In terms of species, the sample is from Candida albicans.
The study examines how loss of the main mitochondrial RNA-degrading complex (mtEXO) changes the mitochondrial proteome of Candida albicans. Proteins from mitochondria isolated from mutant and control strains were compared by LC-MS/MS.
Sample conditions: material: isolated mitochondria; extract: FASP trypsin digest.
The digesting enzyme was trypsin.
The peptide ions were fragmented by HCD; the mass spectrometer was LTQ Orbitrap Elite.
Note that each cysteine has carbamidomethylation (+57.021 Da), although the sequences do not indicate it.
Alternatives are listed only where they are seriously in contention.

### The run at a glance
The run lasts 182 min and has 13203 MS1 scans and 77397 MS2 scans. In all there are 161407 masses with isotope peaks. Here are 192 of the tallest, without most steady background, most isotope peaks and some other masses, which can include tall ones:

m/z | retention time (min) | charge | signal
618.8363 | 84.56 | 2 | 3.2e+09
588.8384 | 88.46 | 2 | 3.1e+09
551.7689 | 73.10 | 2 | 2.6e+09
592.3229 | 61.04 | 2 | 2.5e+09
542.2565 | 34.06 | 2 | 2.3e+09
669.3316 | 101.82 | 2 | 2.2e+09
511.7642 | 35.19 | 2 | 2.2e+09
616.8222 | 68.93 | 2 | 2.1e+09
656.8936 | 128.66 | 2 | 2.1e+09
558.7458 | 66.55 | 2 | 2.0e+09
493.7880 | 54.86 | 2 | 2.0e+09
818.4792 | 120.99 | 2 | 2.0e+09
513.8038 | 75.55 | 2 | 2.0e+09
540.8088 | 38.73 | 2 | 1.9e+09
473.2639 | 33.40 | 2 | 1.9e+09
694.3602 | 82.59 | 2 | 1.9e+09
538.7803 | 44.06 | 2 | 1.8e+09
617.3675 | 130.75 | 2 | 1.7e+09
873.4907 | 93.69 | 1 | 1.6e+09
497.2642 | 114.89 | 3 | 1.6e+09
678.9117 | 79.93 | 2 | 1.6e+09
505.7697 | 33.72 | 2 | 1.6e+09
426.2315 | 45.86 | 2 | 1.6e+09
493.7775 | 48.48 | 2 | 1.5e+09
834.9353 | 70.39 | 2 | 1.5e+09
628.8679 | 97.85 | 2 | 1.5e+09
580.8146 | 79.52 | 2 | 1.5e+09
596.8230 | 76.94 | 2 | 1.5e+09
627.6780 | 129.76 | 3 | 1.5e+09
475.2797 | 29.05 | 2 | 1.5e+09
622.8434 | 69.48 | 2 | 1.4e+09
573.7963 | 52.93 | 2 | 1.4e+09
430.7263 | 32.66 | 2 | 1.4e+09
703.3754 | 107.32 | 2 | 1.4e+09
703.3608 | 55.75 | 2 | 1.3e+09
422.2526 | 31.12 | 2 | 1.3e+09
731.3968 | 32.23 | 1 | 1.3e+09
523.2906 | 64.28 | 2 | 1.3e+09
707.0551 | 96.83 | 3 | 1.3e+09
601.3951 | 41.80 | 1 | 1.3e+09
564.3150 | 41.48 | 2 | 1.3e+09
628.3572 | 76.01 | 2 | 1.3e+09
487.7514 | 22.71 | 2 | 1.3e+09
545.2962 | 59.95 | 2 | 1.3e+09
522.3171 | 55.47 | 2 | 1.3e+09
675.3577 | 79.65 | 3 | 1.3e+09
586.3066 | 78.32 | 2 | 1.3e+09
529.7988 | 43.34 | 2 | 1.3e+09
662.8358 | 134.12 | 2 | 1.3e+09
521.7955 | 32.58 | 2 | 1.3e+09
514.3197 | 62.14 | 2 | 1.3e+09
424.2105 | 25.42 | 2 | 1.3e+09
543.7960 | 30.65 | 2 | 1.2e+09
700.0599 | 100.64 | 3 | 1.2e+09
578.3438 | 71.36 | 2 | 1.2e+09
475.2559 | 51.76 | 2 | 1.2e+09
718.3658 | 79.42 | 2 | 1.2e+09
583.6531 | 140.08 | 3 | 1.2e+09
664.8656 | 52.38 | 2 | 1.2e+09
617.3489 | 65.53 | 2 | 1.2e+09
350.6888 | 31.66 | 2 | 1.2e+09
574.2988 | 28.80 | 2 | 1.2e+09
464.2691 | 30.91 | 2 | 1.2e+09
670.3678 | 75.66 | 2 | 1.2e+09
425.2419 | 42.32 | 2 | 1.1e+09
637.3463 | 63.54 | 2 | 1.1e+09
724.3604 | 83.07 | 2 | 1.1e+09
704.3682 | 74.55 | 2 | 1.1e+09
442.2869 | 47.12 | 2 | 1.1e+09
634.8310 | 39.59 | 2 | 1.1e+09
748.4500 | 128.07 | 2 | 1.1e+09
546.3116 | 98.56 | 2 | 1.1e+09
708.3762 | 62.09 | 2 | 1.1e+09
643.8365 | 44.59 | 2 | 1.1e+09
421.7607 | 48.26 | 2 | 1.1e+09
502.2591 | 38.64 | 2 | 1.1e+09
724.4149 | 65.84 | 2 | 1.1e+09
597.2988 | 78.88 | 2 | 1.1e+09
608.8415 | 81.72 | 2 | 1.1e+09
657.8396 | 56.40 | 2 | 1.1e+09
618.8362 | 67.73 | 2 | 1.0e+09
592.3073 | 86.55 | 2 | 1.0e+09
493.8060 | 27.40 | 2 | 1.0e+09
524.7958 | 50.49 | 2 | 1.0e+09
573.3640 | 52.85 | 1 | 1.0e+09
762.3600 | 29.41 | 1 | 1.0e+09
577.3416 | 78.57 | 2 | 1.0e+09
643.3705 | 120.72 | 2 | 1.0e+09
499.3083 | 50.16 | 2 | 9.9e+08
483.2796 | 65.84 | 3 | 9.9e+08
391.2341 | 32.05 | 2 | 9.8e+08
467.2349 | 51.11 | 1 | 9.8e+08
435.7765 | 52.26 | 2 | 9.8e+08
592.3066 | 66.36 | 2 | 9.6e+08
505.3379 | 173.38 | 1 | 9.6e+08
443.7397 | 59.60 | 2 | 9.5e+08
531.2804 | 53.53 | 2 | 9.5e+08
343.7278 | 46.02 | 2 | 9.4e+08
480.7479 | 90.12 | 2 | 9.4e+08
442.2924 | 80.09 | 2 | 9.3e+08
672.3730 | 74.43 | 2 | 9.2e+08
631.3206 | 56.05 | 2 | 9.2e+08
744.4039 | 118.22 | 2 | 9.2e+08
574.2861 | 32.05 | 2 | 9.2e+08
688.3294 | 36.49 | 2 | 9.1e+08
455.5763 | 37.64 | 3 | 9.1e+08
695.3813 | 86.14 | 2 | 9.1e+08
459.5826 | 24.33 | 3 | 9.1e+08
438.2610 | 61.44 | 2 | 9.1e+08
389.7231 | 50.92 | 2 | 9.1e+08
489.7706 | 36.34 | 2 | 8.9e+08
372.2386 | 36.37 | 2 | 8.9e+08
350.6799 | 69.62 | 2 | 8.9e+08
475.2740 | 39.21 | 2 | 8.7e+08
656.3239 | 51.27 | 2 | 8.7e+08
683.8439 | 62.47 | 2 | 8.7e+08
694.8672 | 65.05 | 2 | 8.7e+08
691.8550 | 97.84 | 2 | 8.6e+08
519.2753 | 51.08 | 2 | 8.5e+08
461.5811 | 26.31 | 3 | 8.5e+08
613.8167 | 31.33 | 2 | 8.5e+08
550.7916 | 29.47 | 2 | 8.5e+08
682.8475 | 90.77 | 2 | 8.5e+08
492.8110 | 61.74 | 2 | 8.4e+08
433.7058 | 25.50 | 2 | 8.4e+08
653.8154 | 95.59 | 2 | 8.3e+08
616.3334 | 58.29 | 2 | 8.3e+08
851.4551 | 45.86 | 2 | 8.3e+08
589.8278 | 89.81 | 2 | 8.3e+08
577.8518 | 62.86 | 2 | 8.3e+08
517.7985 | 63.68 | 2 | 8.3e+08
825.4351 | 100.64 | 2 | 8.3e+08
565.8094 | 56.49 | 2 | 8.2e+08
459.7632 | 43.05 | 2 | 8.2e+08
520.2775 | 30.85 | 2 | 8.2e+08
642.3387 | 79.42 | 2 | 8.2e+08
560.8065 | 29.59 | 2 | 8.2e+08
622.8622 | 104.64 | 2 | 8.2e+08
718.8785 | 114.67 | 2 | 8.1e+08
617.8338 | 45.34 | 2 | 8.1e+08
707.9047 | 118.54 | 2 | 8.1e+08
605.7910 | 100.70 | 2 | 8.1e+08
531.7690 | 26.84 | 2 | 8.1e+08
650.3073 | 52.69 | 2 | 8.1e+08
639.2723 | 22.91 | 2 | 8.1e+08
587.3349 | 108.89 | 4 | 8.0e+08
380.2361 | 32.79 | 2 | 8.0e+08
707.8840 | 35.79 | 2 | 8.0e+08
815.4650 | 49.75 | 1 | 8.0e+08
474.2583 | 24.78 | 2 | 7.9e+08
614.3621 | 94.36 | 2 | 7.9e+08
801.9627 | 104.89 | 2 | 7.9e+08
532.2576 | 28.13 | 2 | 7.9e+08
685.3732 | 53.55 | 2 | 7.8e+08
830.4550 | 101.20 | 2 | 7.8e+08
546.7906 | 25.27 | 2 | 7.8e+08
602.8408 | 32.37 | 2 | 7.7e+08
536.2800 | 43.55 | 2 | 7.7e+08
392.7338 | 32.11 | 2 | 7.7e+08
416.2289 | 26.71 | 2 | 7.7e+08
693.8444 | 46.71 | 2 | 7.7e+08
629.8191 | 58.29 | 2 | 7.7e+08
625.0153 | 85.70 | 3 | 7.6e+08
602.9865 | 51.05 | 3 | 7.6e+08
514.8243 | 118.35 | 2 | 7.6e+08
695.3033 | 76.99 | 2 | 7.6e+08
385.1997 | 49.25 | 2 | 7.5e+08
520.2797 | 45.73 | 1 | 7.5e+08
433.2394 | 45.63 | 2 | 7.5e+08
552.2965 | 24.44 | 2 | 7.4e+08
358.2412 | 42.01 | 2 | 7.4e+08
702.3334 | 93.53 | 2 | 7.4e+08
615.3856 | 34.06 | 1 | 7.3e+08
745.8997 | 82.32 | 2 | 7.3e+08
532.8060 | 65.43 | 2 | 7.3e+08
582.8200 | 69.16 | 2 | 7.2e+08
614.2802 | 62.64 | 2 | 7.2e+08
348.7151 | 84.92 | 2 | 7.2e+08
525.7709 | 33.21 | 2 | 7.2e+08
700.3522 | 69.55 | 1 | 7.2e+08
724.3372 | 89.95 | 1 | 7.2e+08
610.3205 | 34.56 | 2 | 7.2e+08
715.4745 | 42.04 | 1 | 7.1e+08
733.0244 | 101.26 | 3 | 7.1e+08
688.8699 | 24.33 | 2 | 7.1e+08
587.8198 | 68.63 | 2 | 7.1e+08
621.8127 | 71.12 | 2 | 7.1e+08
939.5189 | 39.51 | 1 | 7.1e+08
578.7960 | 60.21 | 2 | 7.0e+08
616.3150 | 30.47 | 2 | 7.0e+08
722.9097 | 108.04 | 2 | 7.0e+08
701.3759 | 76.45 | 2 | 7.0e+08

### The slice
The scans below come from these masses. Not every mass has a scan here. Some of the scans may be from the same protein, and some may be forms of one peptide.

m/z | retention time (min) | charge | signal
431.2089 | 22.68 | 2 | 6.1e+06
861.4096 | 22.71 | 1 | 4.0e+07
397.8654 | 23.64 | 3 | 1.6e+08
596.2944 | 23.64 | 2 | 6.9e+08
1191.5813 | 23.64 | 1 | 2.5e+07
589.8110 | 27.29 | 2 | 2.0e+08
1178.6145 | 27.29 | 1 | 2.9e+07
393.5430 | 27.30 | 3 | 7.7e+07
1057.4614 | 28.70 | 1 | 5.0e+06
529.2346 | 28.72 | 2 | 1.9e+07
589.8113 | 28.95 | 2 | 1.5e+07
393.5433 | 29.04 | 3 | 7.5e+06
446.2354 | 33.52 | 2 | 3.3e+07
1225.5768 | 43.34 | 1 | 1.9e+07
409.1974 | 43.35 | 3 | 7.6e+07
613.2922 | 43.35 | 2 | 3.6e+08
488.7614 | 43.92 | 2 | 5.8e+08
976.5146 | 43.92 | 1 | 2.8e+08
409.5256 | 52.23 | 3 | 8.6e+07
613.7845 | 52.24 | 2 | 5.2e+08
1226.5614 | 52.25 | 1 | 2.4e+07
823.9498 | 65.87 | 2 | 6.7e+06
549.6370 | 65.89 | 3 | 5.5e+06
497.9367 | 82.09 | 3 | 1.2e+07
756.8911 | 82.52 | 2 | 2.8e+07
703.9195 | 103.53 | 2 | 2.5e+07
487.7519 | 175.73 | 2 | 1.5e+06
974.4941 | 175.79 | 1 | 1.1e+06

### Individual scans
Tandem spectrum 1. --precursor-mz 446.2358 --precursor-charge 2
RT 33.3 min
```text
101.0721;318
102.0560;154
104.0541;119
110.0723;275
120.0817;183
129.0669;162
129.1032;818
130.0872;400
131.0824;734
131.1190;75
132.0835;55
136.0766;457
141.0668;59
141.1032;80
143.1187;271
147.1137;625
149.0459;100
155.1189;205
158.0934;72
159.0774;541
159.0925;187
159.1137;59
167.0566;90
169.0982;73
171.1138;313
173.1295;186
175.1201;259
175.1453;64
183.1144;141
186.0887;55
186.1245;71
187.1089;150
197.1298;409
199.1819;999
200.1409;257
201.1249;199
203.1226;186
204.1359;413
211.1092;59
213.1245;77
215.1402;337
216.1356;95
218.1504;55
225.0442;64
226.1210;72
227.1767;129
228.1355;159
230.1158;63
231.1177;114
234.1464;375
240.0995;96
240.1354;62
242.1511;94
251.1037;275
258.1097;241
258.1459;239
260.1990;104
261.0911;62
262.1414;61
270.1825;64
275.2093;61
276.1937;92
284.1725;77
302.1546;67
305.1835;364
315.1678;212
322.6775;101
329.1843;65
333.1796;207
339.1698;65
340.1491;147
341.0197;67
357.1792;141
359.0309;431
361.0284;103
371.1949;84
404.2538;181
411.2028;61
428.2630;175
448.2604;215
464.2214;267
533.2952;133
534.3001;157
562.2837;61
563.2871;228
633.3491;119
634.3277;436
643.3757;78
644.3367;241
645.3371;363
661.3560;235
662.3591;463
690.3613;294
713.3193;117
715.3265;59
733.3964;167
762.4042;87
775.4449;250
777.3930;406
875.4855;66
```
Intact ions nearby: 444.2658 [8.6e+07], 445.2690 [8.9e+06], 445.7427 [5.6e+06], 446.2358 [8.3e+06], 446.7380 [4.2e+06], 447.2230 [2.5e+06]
Candidate peptides:
1. SAVAVMEGK, very strong, 99%
From: Heat shock protein SSC1, mitochondrial (SSC1, P83784)
Peak labels: 147.11 (y1 +K), 204.14 (y2 +G), 333.18 (y3 +E), 464.22 (y4 +M), 563.29 (y5 +V), 634.33 (y6 +A), 733.40 (y7 +V), 159.08 (b2 +SA), 258.15 (b3 +V), 329.18 (b4 +A), 129.10 (y1-H2O), 130.09 (y1-NH3), 186.12 (y2-H2O), 187.11 (y2-NH3), 315.17 (y3-H2O), 141.07 (b2-H2O), 240.14 (b3-H2O), 131.08 (a2), 242.15 (AVA internal), 270.18 (VAV internal), 302.15 (AVM internal), 102.06 (E immonium), 104.05 (M immonium)

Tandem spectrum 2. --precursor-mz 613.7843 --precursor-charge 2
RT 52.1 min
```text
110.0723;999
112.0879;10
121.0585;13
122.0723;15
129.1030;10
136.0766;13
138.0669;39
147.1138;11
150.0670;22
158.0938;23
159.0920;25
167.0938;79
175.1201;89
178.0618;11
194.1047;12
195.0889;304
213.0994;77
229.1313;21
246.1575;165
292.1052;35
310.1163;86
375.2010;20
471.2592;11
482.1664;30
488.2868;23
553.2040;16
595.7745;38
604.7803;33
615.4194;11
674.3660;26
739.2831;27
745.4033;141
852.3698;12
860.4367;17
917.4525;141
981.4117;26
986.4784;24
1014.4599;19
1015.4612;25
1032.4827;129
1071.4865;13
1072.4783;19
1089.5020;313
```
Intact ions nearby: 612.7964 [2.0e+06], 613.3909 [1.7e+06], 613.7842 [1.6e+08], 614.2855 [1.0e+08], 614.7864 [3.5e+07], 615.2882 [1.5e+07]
Candidate peptides:
1. HGN[+0.9840]GDAWLEAR, very strong, 99%
From: Heat shock protein SSC1, mitochondrial (SSC1, P83784)
Peak labels: 175.12 (y1 +R), 246.16 (y2 +A), 375.20 (y3 +E), 488.29 (y4 +L), 674.37 (y5 +W), 745.40 (y6 +A), 860.44 (y7 +D), 917.45 (y8 +G), 1032.48 (y9 +N[+0.9840]), 1089.50 (y10 +G), 195.09 (b2 +HG), 310.12 (b3 +N[+0.9840]), 482.17 (b5 +GD), 553.20 (b6 +A), 739.28 (b7 +W), 852.37 (b8 +L), 981.41 (b9 +E), 158.09 (y1-NH3), 229.13 (y2-NH3), 471.26 (y4-NH3), 1015.46 (y9-NH3), 1071.49 (y10-H2O), 1072.48 (y10-NH3), 292.11 (b3-H2O), 167.09 (a2), 604.78 (parent-H2O++), 110.07 (H immonium), 112.09 (R-NH3 immonium), 159.09 (W immonium)

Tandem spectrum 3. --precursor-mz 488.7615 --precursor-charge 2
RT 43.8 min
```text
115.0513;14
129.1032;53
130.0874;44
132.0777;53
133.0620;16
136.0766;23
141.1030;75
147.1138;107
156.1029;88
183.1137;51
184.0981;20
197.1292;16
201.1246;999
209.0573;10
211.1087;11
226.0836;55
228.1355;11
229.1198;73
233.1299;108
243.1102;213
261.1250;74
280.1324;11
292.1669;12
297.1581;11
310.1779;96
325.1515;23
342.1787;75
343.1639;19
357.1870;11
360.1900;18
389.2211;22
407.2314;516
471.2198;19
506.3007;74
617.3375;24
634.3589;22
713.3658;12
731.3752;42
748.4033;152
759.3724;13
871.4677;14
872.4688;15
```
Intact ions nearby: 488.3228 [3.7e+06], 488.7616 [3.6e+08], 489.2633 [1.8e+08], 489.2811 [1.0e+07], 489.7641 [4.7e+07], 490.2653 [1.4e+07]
Candidate peptides:
1. DINQVPYK, very strong, 99%
From: Heat shock protein SSC1, mitochondrial (SSC1, P83784)
Peak labels: 147.11 (y1 +K), 310.18 (y2 +Y), 407.23 (y3 +P), 506.30 (y4 +V), 634.36 (y5 +Q), 748.40 (y6 +N), 229.12 (b2 +DI), 343.16 (b3 +N), 471.22 (b4 +Q), 129.10 (y1-H2O), 130.09 (y1-NH3), 292.17 (y2-H2O), 389.22 (y3-H2O), 617.34 (y5-NH3), 731.38 (y6-NH3), 211.11 (b2-H2O), 325.15 (b3-H2O), 201.12 (a2), 197.13 (VP internal), 228.14 (IN internal), 233.13 (PY-CO internal), 243.11 (NQ internal), 261.13 (PY internal), 342.18 (NQV internal), 136.08 (Y immonium)

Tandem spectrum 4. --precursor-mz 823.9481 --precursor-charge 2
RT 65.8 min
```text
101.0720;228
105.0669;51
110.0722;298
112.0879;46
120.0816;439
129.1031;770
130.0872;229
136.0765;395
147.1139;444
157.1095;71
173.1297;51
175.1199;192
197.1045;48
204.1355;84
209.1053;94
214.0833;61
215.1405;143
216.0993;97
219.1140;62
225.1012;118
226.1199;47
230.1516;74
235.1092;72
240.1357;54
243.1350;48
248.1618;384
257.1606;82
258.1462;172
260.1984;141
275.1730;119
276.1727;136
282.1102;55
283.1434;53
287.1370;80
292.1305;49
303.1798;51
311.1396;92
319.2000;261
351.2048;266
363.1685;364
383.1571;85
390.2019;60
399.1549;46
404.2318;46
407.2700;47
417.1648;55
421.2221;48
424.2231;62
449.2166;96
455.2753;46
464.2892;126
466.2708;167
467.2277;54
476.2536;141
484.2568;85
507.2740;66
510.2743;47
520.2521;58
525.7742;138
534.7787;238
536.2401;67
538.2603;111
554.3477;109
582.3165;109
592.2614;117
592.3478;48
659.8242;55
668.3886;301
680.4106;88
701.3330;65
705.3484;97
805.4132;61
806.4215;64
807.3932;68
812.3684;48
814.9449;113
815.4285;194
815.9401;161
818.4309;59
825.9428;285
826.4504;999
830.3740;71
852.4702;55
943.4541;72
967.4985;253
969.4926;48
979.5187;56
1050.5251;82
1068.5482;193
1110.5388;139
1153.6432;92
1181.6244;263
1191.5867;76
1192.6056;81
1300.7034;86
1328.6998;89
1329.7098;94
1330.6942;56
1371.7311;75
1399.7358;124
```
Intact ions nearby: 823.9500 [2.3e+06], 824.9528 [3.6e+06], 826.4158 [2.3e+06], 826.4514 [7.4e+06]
Candidate peptides:
1. RQAVVNPSDTLFATK, very strong, 99%
From: Heat shock protein SSC1, mitochondrial (SSC1, P83784)
Peak labels: 147.11 (y1 +K), 248.16 (y2 +T), 319.20 (y3 +A), 466.27 (y4 +F), 680.41 (y6 +TL), 979.52 (y9 +PSD), 1192.61 (y11 +VN), 455.28 (b4), 554.35 (b5 +V), 668.39 (b6 +N), 852.47 (b8 +PS), 967.50 (b9 +D), 484.26 (b9++), 1068.55 (b10 +T), 534.78 (b10++), 1181.62 (b11 +L), 1328.70 (b12 +F), 1399.74 (b13 +A), 129.10 (y1-H2O), 130.09 (y1-NH3), 230.15 (y2-H2O), 1050.53 (b10-H2O), 525.77 (b10-H2O++), 582.32 (b11-H2O++), 1153.64 (a11), 1300.70 (a12), 814.94 (parent-H2O++), 815.43 (parent-NH3++), 101.07 (Q immonium), 112.09 (R-NH3 immonium), 120.08 (F immonium), 1329.71 (b12 M+1)
Probable co-eluting peptide: ELSHAYEILSDDQK/2 at m/z 824.40, with 243.14 (b2), 275.17 (y2), 390.20 (y3), 467.23 (b4), 592.26 (y5), 701.33 (b6), 705.35 (y6), 818.43 (y7), 830.37 (b7), 943.45 (b8), 1110.54 (y9)

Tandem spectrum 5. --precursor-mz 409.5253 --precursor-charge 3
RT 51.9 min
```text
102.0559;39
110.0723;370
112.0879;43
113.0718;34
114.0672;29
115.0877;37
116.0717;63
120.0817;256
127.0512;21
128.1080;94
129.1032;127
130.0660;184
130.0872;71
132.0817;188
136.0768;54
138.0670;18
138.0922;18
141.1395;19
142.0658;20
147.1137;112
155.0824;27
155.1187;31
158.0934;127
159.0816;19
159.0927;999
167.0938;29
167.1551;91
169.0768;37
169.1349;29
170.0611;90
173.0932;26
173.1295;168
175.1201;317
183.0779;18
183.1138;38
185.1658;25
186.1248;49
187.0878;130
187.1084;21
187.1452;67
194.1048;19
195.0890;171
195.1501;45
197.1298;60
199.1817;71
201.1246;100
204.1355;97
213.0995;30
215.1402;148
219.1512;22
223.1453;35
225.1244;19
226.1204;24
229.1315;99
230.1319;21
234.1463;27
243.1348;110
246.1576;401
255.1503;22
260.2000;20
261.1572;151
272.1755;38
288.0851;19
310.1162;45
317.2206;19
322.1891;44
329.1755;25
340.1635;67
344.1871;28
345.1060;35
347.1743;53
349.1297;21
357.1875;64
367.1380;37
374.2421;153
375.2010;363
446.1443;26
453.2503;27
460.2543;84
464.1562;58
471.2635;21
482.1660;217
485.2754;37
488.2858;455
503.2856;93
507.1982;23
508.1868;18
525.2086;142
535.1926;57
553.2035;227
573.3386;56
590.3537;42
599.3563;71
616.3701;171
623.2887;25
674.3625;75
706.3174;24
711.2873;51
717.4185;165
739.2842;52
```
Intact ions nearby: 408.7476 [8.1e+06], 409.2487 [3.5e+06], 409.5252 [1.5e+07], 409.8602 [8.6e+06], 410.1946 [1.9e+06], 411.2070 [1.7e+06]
The same neutral mass as scan 2, in a different charge state and at about the same time. Recurring here: scan 2's b5, b6, b7, y1, y2, y3, y4 and y5.
Candidate peptides:
1. HGN[+0.9840]GDAWLEAR, very strong, 99%
From: Heat shock protein SSC1, mitochondrial (SSC1, P83784)
Peak labels: 175.12 (y1 +R), 246.16 (y2 +A), 375.20 (y3 +E), 488.29 (y4 +L), 674.36 (y5 +W), 195.09 (b2 +HG), 310.12 (b3 +N[+0.9840]), 367.14 (b4 +G), 482.17 (b5 +D), 553.20 (b6 +A), 739.28 (b7 +W), 158.09 (y1-NH3), 229.13 (y2-NH3), 357.19 (y3-H2O), 471.26 (y4-NH3), 329.18 (y5-NH3++), 349.13 (b4-H2O), 464.16 (b5-H2O), 535.19 (b6-H2O), 167.09 (a2), 525.21 (a6), 711.29 (a7), 215.14 (LE-CO internal), 225.12 (LE-H2O internal), 243.13 (LE internal), 288.09 (N[+0.9840]GD internal), 345.11 (GN[+0.9840]GD internal), 102.06 (E immonium), 110.07 (H immonium), 112.09 (R-NH3 immonium), 159.09 (W immonium)

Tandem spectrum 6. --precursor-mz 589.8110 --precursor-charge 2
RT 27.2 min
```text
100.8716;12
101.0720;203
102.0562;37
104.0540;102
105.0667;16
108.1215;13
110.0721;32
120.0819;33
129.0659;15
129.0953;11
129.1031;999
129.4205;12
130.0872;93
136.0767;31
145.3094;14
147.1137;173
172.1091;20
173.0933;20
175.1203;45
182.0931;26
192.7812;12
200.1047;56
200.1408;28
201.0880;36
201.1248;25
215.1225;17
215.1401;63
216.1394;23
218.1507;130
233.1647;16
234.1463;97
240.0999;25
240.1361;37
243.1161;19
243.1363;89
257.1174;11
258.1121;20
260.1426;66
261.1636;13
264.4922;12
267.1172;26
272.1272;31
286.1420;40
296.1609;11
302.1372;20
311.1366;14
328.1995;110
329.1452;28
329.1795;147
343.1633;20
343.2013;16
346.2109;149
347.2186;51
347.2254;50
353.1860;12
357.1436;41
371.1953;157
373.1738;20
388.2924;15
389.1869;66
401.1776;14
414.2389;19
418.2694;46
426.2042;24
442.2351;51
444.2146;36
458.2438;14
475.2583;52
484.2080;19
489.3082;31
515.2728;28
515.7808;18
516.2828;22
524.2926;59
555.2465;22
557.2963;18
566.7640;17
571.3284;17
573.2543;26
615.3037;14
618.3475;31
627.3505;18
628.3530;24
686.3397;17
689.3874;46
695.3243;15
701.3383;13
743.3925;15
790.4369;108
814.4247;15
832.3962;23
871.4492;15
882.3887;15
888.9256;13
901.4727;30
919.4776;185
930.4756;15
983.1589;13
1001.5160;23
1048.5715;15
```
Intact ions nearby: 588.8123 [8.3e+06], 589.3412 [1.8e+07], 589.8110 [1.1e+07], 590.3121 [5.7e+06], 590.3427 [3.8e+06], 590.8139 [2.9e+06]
Candidate peptides:
1. MKETAEAALSK, very strong, 99%
From: Heat shock protein SSC1, mitochondrial (SSC1, P83784)
Peak labels: 147.11 (y1 +K), 234.15 (y2 +S), 347.23 (y3 +L), 418.27 (y4 +A), 489.31 (y5 +A), 618.35 (y6 +E), 689.39 (y7 +A), 790.44 (y8 +T), 919.48 (y9 +E), 524.29 (y10++ +K), 260.14 (b2 +MK), 389.19 (b3 +E), 832.40 (b8), 129.10 (y1-H2O), 130.09 (y1-NH3), 216.14 (y2-H2O), 901.47 (y9-H2O), 515.78 (y10-NH3++), 243.12 (b2-NH3), 272.13 (AEA internal), 302.14 (ETA internal), 343.16 (AEAA internal), 343.20 (AALS internal), 373.17 (TAEA internal), 102.06 (E immonium), 104.05 (M immonium), 516.28 (y10-NH3++ M+1)

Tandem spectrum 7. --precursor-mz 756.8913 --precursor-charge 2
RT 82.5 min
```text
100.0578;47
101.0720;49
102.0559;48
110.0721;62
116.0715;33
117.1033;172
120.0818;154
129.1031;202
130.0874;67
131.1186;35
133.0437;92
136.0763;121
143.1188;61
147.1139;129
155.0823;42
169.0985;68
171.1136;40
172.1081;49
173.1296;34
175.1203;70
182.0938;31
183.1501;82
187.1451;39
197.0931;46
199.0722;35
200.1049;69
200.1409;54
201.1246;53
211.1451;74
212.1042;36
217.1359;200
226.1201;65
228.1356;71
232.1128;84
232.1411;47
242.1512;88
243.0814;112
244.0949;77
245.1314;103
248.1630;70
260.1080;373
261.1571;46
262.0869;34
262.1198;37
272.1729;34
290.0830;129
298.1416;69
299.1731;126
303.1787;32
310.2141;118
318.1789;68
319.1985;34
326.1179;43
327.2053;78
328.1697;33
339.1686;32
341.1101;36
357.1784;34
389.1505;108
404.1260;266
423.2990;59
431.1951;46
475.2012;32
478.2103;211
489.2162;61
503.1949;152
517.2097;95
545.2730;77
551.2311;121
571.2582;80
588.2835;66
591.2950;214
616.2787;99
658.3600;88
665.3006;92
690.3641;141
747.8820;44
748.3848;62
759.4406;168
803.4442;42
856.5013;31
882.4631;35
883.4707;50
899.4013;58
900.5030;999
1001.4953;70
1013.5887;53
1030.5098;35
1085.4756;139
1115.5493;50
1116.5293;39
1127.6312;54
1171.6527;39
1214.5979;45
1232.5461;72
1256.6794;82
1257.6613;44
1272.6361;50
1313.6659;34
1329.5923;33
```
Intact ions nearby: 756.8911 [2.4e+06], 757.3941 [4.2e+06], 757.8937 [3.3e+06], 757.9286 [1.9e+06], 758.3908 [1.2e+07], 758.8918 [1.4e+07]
Candidate peptides:
1. QAVVNPSDTLFATK with a sodium ion in place of a proton (+21.982 Da) (unlocalised), weak, 40%
From: Heat shock protein SSC1, mitochondrial (SSC1, P83784), if the peptide is right
Peak labels: 147.11 (y1 +K), 248.16 (y2 +T), 319.20 (y3 +A), 1001.50 (y9), 1115.55 (y10 +N), 1214.60 (y11 +V), 1313.67 (y12 +V), 200.10 (b2 +QA), 299.17 (b3 +V), 129.10 (y1-H2O), 130.09 (y1-NH3), 182.09 (b2-H2O), 101.07 (a1), 172.11 (a2), 747.88 (parent-H2O++), 748.38 (parent-NH3++), 120.08 (F immonium)

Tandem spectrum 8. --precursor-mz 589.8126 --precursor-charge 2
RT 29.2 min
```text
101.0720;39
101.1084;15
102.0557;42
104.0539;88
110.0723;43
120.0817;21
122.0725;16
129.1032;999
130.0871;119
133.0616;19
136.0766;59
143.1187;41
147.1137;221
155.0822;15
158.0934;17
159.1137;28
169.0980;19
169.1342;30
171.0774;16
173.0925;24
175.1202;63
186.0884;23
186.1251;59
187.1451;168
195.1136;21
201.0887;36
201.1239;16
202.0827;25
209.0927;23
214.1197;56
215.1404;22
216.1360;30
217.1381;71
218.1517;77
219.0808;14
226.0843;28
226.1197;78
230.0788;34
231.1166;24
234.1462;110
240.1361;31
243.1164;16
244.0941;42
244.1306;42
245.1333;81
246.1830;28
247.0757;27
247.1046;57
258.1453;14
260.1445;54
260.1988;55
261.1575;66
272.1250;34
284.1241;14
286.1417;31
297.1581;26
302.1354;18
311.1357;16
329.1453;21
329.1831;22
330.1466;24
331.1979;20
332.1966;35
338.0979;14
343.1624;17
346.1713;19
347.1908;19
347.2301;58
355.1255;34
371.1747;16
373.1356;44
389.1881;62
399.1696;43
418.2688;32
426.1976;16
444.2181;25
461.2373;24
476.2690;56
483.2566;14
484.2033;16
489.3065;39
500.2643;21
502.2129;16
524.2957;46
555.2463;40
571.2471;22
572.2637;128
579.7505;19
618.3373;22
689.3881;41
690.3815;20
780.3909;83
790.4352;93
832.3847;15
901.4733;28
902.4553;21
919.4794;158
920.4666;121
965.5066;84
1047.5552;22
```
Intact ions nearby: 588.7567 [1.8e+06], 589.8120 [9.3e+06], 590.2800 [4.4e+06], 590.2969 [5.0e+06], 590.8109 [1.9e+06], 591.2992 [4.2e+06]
The same precursor as scan 6, but 2 min later. Shared peaks include that scan's y2, y3, y4, y5, y7, y8, y9 and y10++.
Candidate peptides:
1. MKETAEAALSK, very strong, 99%
From: Heat shock protein SSC1, mitochondrial (SSC1, P83784)
Peak labels: 147.11 (y1 +K), 234.15 (y2 +S), 347.23 (y3 +L), 418.27 (y4 +A), 489.31 (y5 +A), 689.39 (y7 +AE), 790.44 (y8 +T), 919.48 (y9 +E), 524.30 (y10++ +K), 260.14 (b2 +MK), 389.19 (b3 +E), 832.38 (b8), 129.10 (y1-H2O), 130.09 (y1-NH3), 216.14 (y2-H2O), 901.47 (y9-H2O), 902.46 (y9-NH3), 243.12 (b2-NH3), 371.17 (b3-H2O), 272.13 (AEA internal), 284.12 (ETA-H2O internal), 302.14 (ETA internal), 343.16 (AEAA internal), 101.11 (K immonium), 102.06 (E immonium), 104.05 (M immonium)

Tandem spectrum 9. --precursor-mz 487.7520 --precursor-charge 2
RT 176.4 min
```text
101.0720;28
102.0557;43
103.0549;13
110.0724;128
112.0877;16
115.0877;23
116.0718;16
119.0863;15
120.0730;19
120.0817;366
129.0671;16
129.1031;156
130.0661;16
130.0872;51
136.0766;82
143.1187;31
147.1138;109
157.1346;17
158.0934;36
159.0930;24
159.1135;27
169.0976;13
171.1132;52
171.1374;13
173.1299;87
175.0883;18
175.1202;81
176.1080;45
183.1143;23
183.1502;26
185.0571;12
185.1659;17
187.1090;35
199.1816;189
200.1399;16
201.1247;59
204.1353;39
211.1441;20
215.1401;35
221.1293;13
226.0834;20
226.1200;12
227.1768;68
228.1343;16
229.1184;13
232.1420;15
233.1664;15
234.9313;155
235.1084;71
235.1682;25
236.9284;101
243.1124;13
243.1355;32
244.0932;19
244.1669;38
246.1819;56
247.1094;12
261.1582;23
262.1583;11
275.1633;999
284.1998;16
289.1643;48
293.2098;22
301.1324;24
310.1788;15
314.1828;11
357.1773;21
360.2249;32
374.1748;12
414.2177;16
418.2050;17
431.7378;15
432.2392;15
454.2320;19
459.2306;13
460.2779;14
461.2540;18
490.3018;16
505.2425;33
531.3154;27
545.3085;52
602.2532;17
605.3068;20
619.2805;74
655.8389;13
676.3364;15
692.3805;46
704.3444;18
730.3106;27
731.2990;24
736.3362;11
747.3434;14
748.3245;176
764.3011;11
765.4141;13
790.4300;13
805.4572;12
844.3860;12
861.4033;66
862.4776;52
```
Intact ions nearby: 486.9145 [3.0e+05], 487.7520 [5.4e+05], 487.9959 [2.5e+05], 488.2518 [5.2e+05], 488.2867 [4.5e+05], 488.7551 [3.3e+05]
Candidate peptides:
1. ILENSEGGR, very strong, 99%
From: Heat shock protein SSC1, mitochondrial (SSC1, P83784)
Peak labels: 175.12 (y1 +R), 232.14 (y2 +G), 289.16 (y3 +G), 418.21 (y4 +E), 505.24 (y5 +S), 619.28 (y6 +N), 748.32 (y7 +E), 861.40 (y8 +L), 227.18 (b2 +IL), 158.09 (y1-NH3), 602.25 (y6-NH3), 730.31 (y7-H2O), 731.30 (y7-NH3), 844.39 (y8-NH3), 199.18 (a2), 102.06 (E immonium), 112.09 (R-NH3 immonium)

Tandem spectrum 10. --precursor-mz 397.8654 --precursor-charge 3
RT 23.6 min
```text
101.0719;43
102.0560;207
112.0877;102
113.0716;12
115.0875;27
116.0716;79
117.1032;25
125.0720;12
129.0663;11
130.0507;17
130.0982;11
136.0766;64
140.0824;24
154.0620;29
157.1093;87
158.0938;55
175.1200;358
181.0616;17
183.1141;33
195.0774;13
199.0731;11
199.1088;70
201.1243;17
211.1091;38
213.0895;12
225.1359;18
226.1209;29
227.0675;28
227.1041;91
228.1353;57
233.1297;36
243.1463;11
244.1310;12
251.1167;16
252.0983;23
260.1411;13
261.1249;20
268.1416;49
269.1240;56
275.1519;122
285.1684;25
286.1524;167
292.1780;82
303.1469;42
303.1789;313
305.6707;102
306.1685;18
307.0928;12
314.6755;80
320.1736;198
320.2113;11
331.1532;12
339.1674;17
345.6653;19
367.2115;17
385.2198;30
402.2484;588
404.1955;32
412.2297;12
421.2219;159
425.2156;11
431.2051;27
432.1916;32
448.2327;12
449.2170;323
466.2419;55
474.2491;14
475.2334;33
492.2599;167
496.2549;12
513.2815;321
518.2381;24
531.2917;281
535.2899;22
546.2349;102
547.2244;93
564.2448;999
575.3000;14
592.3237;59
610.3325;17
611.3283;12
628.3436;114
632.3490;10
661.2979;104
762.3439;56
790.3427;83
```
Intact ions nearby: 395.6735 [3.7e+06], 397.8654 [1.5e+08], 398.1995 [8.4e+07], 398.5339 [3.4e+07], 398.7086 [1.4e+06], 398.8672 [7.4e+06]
Candidate peptides:
1. RYEDPEVQR, very strong, 99%
From: Heat shock protein SSC1, mitochondrial (SSC1, P83784)
Peak labels: 175.12 (y1 +R), 303.18 (y2 +Q), 402.25 (y3 +V), 531.29 (y4 +E), 628.34 (y5 +P), 314.68 (y5++), 320.17 (b2 +RY), 449.22 (b3 +E), 564.24 (b4 +D), 661.30 (b5 +P), 331.15 (b5++), 790.34 (b6 +E), 157.11 (y1-H2O), 158.09 (y1-NH3), 285.17 (y2-H2O), 286.15 (y2-NH3), 385.22 (y3-NH3), 513.28 (y4-H2O), 610.33 (y5-H2O), 305.67 (y5-H2O++), 303.15 (b2-NH3), 431.21 (b3-H2O), 432.19 (b3-NH3), 546.23 (b4-H2O), 292.18 (a2), 421.22 (a3), 762.34 (a6), 199.11 (PE-CO internal), 213.09 (DP internal), 227.10 (PE internal), 228.14 (VQ internal), 101.07 (Q immonium), 102.06 (E immonium), 112.09 (R-NH3 immonium), 136.08 (Y immonium)

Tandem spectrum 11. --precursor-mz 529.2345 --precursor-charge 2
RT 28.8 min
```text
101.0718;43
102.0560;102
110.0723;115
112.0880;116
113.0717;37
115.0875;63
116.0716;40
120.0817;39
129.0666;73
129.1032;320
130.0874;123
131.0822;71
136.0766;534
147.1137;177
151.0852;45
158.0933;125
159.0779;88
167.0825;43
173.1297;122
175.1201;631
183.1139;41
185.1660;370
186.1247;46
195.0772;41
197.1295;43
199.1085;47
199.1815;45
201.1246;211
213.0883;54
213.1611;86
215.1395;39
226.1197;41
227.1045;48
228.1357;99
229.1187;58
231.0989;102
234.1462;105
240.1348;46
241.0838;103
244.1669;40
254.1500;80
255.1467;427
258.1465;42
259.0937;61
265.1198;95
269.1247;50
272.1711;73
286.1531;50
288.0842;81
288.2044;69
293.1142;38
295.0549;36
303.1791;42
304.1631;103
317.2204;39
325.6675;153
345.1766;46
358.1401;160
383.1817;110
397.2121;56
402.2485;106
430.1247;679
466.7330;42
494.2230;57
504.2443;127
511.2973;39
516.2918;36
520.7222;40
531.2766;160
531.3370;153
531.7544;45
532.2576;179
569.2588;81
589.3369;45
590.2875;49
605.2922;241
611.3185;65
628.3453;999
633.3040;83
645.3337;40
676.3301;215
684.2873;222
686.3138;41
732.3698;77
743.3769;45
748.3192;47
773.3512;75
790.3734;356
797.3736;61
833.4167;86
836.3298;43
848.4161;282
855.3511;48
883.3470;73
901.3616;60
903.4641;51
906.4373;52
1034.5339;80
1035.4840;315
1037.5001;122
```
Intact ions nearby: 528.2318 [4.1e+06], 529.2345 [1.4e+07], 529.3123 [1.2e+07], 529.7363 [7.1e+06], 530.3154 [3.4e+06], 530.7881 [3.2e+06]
Relative to scan 10, this peptide measures about 134.12 Da lighter. Shared peaks include that scan's y1, y2, y3 and y5. Shifted by that mass: scan 10's b4 to 430.12 (b3 here).
Candidate peptides:
1. YEDPEVQR + a sodium ion in place of a proton (+21.982 Da) (site open), strong, 90%
From: Heat shock protein SSC1, mitochondrial (SSC1, P83784)
Peak labels: 175.12 (y1 +R), 303.18 (y2 +Q), 402.25 (y3 +V), 628.35 (y5 +PE), 743.38 (y6 +D), 430.12 (b3 +YE[+21.9819]D), 883.35 (b7), 158.09 (y1-NH3), 286.15 (y2-NH3), 611.32 (y5-NH3), 855.35 (a7), 520.72 (parent-NH3++), 101.07 (Q immonium), 102.06 (E immonium), 112.09 (R-NH3 immonium), 136.08 (Y immonium)

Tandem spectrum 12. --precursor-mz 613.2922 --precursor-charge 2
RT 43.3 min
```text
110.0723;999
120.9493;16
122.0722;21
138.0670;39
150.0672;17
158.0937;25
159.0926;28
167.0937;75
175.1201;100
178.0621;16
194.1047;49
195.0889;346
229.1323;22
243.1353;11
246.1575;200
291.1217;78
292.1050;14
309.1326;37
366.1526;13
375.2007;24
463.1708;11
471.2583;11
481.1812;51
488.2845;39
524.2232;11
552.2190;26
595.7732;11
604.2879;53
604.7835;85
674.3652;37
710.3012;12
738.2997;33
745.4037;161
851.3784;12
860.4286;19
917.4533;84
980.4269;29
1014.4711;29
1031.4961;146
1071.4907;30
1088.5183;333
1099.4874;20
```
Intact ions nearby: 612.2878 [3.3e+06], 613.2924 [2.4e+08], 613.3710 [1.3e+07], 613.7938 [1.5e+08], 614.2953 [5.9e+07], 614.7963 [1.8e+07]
Relative to scan 2, the neutral mass is about 0.98 Da lighter. Recurring here: that scan's y1, y2, y3, y4, y5, y6, y7 and y8. Shifted by that mass: scan 2's b3 to 309.13, b5 to 481.18, b6 to 552.22, b7 to 738.30, b8 to 851.38.
Candidate peptides:
1. HGNGDAWLEAR, very strong, 99%
From: Heat shock protein SSC1, mitochondrial (SSC1, P83784)
Peak labels: 175.12 (y1 +R), 246.16 (y2 +A), 375.20 (y3 +E), 488.28 (y4 +L), 674.37 (y5 +W), 745.40 (y6 +A), 860.43 (y7 +D), 917.45 (y8 +G), 1031.50 (y9 +N), 1088.52 (y10 +G), 195.09 (b2 +HG), 309.13 (b3 +N), 366.15 (b4 +G), 481.18 (b5 +D), 552.22 (b6 +A), 738.30 (b7 +W), 851.38 (b8 +L), 980.43 (b9 +E), 158.09 (y1-NH3), 229.13 (y2-NH3), 471.26 (y4-NH3), 1014.47 (y9-NH3), 1071.49 (y10-NH3), 291.12 (b3-H2O), 292.11 (b3-NH3), 463.17 (b5-H2O), 167.09 (a2), 524.22 (a6), 710.30 (a7), 604.29 (parent-H2O++), 604.78 (parent-NH3++), 243.14 (LE internal), 110.07 (H immonium), 159.09 (W immonium)

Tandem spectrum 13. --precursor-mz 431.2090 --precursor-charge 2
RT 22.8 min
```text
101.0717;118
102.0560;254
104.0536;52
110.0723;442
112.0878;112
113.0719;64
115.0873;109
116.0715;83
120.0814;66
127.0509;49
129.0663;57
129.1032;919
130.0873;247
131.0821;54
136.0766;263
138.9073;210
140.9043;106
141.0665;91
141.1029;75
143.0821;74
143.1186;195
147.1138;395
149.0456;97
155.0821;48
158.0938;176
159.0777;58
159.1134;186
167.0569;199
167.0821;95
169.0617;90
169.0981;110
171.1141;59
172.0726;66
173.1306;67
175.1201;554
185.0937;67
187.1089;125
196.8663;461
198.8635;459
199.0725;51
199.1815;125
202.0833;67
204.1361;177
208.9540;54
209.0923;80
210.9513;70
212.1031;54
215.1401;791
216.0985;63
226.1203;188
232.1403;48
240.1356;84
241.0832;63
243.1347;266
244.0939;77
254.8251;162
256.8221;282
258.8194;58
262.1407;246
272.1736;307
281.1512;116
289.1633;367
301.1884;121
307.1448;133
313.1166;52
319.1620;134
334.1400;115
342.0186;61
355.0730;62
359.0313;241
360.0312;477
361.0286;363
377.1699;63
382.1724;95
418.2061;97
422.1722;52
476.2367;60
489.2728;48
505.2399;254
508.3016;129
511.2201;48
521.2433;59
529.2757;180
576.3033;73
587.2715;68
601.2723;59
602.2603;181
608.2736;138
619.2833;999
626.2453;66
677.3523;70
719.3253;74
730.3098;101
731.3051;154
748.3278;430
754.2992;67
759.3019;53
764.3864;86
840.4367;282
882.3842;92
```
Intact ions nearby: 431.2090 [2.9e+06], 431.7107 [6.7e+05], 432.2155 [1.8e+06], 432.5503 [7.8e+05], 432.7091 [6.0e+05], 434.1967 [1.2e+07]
Relative to scan 9, this peptide measures about 113.09 Da lighter. Recurring here: scan 9's y1, y2, y3, y4, y5, y6 and y7.
Candidate peptides:
1. LENSEGGR, very strong, 99%
From: Heat shock protein SSC1, mitochondrial (SSC1, P83784)
Peak labels: 175.12 (y1 +R), 232.14 (y2 +G), 289.16 (y3 +G), 418.21 (y4 +E), 505.24 (y5 +S), 619.28 (y6 +N), 748.33 (y7 +E), 243.13 (b2 +LE), 158.09 (y1-NH3), 601.27 (y6-H2O), 602.26 (y6-NH3), 730.31 (y7-H2O), 731.31 (y7-NH3), 215.14 (a2), 244.09 (EGG internal), 102.06 (E immonium), 112.09 (R-NH3 immonium)

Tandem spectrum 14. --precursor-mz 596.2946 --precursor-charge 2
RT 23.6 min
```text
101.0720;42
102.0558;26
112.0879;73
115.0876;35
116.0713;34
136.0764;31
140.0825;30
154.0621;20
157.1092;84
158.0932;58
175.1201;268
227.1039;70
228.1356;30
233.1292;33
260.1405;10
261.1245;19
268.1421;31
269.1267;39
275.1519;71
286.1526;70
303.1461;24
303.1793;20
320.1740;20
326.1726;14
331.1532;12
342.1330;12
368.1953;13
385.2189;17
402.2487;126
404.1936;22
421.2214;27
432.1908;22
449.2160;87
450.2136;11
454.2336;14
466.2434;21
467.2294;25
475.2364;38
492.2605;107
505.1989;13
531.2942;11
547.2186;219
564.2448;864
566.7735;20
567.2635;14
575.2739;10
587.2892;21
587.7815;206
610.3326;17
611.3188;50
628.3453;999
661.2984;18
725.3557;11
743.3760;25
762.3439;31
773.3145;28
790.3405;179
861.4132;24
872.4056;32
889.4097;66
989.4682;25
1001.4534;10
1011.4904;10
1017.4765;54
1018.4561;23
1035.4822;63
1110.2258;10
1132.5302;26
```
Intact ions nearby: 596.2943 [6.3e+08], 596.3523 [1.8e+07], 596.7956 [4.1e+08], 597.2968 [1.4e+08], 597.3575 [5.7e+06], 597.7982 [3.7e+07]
The same neutral mass as scan 10, at another charge and at about the same time. Shared peaks include scan 10's b5, b5++, b6, y1, y2, y3, y4 and y5.
Candidate peptides:
1. RYEDPEVQR, very strong, 99%
From: Heat shock protein SSC1, mitochondrial (SSC1, P83784)
Peak labels: 175.12 (y1 +R), 303.18 (y2 +Q), 402.25 (y3 +V), 531.29 (y4 +E), 628.35 (y5 +P), 743.38 (y6 +D), 1035.48 (y8 +YE), 320.17 (b2 +RY), 449.22 (b3 +E), 564.24 (b4 +D), 661.30 (b5 +P), 331.15 (b5++), 790.34 (b6 +E), 889.41 (b7 +V), 1017.48 (b8 +Q), 157.11 (y1-H2O), 158.09 (y1-NH3), 286.15 (y2-NH3), 385.22 (y3-NH3), 610.33 (y5-H2O), 611.32 (y5-NH3), 725.36 (y6-H2O), 1018.46 (y8-NH3), 303.15 (b2-NH3), 432.19 (b3-NH3), 547.22 (b4-NH3), 773.31 (b6-NH3), 421.22 (a3), 762.34 (a6), 861.41 (a7), 587.29 (parent-H2O++), 587.78 (parent-NH3++), 227.10 (PE internal), 228.14 (VQ internal), 326.17 (PEV internal), 342.13 (EDP internal), 454.23 (PEVQ internal), 505.20 (YEDP internal), 101.07 (Q immonium), 102.06 (E immonium), 112.09 (R-NH3 immonium), 136.08 (Y immonium)

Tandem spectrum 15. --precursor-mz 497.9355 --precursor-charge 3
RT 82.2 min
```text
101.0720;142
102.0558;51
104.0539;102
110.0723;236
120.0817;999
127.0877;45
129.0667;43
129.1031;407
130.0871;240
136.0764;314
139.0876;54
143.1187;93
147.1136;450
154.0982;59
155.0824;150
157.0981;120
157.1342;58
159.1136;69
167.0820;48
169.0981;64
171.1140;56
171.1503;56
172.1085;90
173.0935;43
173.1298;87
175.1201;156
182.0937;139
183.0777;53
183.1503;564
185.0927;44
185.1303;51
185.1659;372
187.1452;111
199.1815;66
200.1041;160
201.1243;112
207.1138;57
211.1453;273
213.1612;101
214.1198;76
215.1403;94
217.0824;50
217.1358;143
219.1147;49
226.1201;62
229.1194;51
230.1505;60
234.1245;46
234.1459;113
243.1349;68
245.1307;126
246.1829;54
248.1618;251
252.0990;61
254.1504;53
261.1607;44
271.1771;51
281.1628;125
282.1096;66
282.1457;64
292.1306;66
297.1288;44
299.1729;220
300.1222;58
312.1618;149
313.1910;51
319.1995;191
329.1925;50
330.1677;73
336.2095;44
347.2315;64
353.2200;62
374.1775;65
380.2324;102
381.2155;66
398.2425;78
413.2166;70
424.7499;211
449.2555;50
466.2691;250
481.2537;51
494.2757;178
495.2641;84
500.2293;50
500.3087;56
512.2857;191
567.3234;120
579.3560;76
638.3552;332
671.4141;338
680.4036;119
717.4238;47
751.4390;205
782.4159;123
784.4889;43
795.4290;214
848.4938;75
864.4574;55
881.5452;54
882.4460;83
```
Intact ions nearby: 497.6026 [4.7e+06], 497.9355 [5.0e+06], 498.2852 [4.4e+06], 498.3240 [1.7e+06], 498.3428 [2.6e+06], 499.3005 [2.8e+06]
Candidate peptides:
1. QAVVNPSDTLFATK at M+1, very strong, 99%
From: Heat shock protein SSC1, mitochondrial (SSC1, P83784)
Peak labels: 147.11 (y1 +K), 248.16 (y2 +T), 319.20 (y3 +A), 466.27 (y4 +F), 579.36 (y5 +L), 680.40 (y6 +T), 795.43 (y7 +D), 200.10 (b2 +QA), 299.17 (b3 +V), 398.24 (b4 +V), 512.29 (b5 +N), 129.10 (y1-H2O), 130.09 (y1-NH3), 230.15 (y2-H2O), 864.46 (y8-H2O), 481.25 (y9-H2O++), 182.09 (b2-H2O), 183.08 (b2-NH3), 281.16 (b3-H2O), 282.15 (b3-NH3), 380.23 (b4-H2O), 381.22 (b4-NH3), 494.28 (b5-H2O), 495.26 (b5-NH3), 101.07 (a1), 172.11 (a2), 271.18 (a3), 282.11 (PSD-H2O internal), 300.12 (PSD internal), 313.19 (VVN internal), 330.17 (DTL internal), 120.08 (F immonium)

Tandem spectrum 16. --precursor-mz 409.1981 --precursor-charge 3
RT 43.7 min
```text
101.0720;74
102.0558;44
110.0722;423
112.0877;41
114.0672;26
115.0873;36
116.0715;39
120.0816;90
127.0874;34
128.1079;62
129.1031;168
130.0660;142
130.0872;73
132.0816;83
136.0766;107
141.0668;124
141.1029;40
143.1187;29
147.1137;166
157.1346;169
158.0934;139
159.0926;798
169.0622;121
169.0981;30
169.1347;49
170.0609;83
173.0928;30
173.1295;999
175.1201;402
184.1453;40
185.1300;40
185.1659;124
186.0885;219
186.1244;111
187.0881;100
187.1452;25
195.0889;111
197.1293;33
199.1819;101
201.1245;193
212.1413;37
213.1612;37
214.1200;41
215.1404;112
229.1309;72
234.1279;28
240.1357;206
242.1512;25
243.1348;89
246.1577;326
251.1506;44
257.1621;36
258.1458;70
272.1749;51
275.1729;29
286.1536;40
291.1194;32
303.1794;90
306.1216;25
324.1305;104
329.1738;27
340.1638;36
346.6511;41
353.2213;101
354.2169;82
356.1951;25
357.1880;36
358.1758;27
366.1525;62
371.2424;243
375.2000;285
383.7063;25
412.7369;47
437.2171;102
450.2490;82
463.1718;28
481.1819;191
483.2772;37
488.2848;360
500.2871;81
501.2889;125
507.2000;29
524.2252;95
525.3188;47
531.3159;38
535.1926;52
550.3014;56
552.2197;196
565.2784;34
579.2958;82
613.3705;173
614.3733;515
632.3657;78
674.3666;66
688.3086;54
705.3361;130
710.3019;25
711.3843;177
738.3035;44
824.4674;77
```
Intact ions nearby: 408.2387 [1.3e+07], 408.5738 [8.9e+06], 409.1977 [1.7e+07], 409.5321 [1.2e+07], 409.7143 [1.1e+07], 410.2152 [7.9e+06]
The same neutral mass as scan 12, at another charge and at about the same time. Shared peaks include that scan's b5, b6, b7, y1, y2, y3, y4 and y5.
Candidate peptides:
1. HGNGDAWLEAR, very strong, 99%
From: Heat shock protein SSC1, mitochondrial (SSC1, P83784)
Peak labels: 175.12 (y1 +R), 246.16 (y2 +A), 375.20 (y3 +E), 488.28 (y4 +L), 674.37 (y5 +W), 195.09 (b2 +HG), 366.15 (b4 +NG), 481.18 (b5 +D), 552.22 (b6 +A), 738.30 (b7 +W), 158.09 (y1-NH3), 229.13 (y2-NH3), 357.19 (y3-H2O), 358.18 (y3-NH3), 329.17 (y5-NH3++), 291.12 (b3-H2O), 463.17 (b5-H2O), 535.19 (b6-NH3), 524.23 (a6), 710.30 (a7), 102.06 (E immonium), 110.07 (H immonium), 112.09 (R-NH3 immonium), 159.09 (W immonium)

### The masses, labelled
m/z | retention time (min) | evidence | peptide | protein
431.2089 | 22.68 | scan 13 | LENSEGGR | SSC1
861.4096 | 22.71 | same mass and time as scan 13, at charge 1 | LENSEGGR | SSC1
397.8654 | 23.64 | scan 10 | RYEDPEVQR | SSC1
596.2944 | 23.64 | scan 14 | RYEDPEVQR | SSC1
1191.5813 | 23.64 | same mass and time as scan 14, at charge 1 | RYEDPEVQR | SSC1
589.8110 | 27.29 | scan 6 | MKETAEAALSK | SSC1
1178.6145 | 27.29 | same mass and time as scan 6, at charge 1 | MKETAEAALSK | SSC1
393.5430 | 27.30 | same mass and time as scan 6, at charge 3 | MKETAEAALSK | SSC1
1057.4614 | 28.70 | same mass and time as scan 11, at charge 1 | YEDPEVQR with a sodium ion in place of a proton (+21.982 Da) (unlocalised) | SSC1
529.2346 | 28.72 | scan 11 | YEDPEVQR, carrying a sodium ion in place of a proton (+21.982 Da) at an undetermined site | SSC1
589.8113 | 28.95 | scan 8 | MKETAEAALSK | SSC1
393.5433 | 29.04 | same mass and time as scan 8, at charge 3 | MKETAEAALSK | SSC1
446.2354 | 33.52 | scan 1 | SAVAVMEGK | SSC1
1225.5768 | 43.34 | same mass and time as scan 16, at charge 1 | HGNGDAWLEAR | SSC1
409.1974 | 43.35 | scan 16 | HGNGDAWLEAR | SSC1
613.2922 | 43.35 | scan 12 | HGNGDAWLEAR | SSC1
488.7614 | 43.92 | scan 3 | DINQVPYK | SSC1
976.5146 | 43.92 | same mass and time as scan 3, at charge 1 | DINQVPYK | SSC1
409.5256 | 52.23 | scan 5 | HGN[+0.9840]GDAWLEAR | SSC1
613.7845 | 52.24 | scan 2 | HGN[+0.9840]GDAWLEAR | SSC1
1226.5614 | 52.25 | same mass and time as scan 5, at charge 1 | HGN[+0.9840]GDAWLEAR | SSC1
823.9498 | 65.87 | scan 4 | RQAVVNPSDTLFATK | SSC1
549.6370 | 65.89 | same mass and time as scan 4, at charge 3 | RQAVVNPSDTLFATK | SSC1
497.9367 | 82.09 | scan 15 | QAVVNPSDTLFATK at M+1 | SSC1
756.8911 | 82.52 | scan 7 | QAVVNPSDTLFATK with a sodium ion in place of a proton (+21.982 Da) (unlocalised) (only a guess) | SSC1, if the peptide is right
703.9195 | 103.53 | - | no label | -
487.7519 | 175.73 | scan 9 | ILENSEGGR | SSC1
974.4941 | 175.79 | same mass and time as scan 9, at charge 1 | ILENSEGGR | SSC1

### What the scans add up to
- Scans 1, 2, 3, 4, 5, 6, 8, 9, 10, 11, 12, 13, 14, 15 and 16: 10 peptides of Heat shock protein SSC1, mitochondrial (SSC1, P83784). These scans cover residues 43-51, 55-63, 85-99, 105-121, 125-135 and 152-162 of its 648 residues. Scan 7 may belong here too.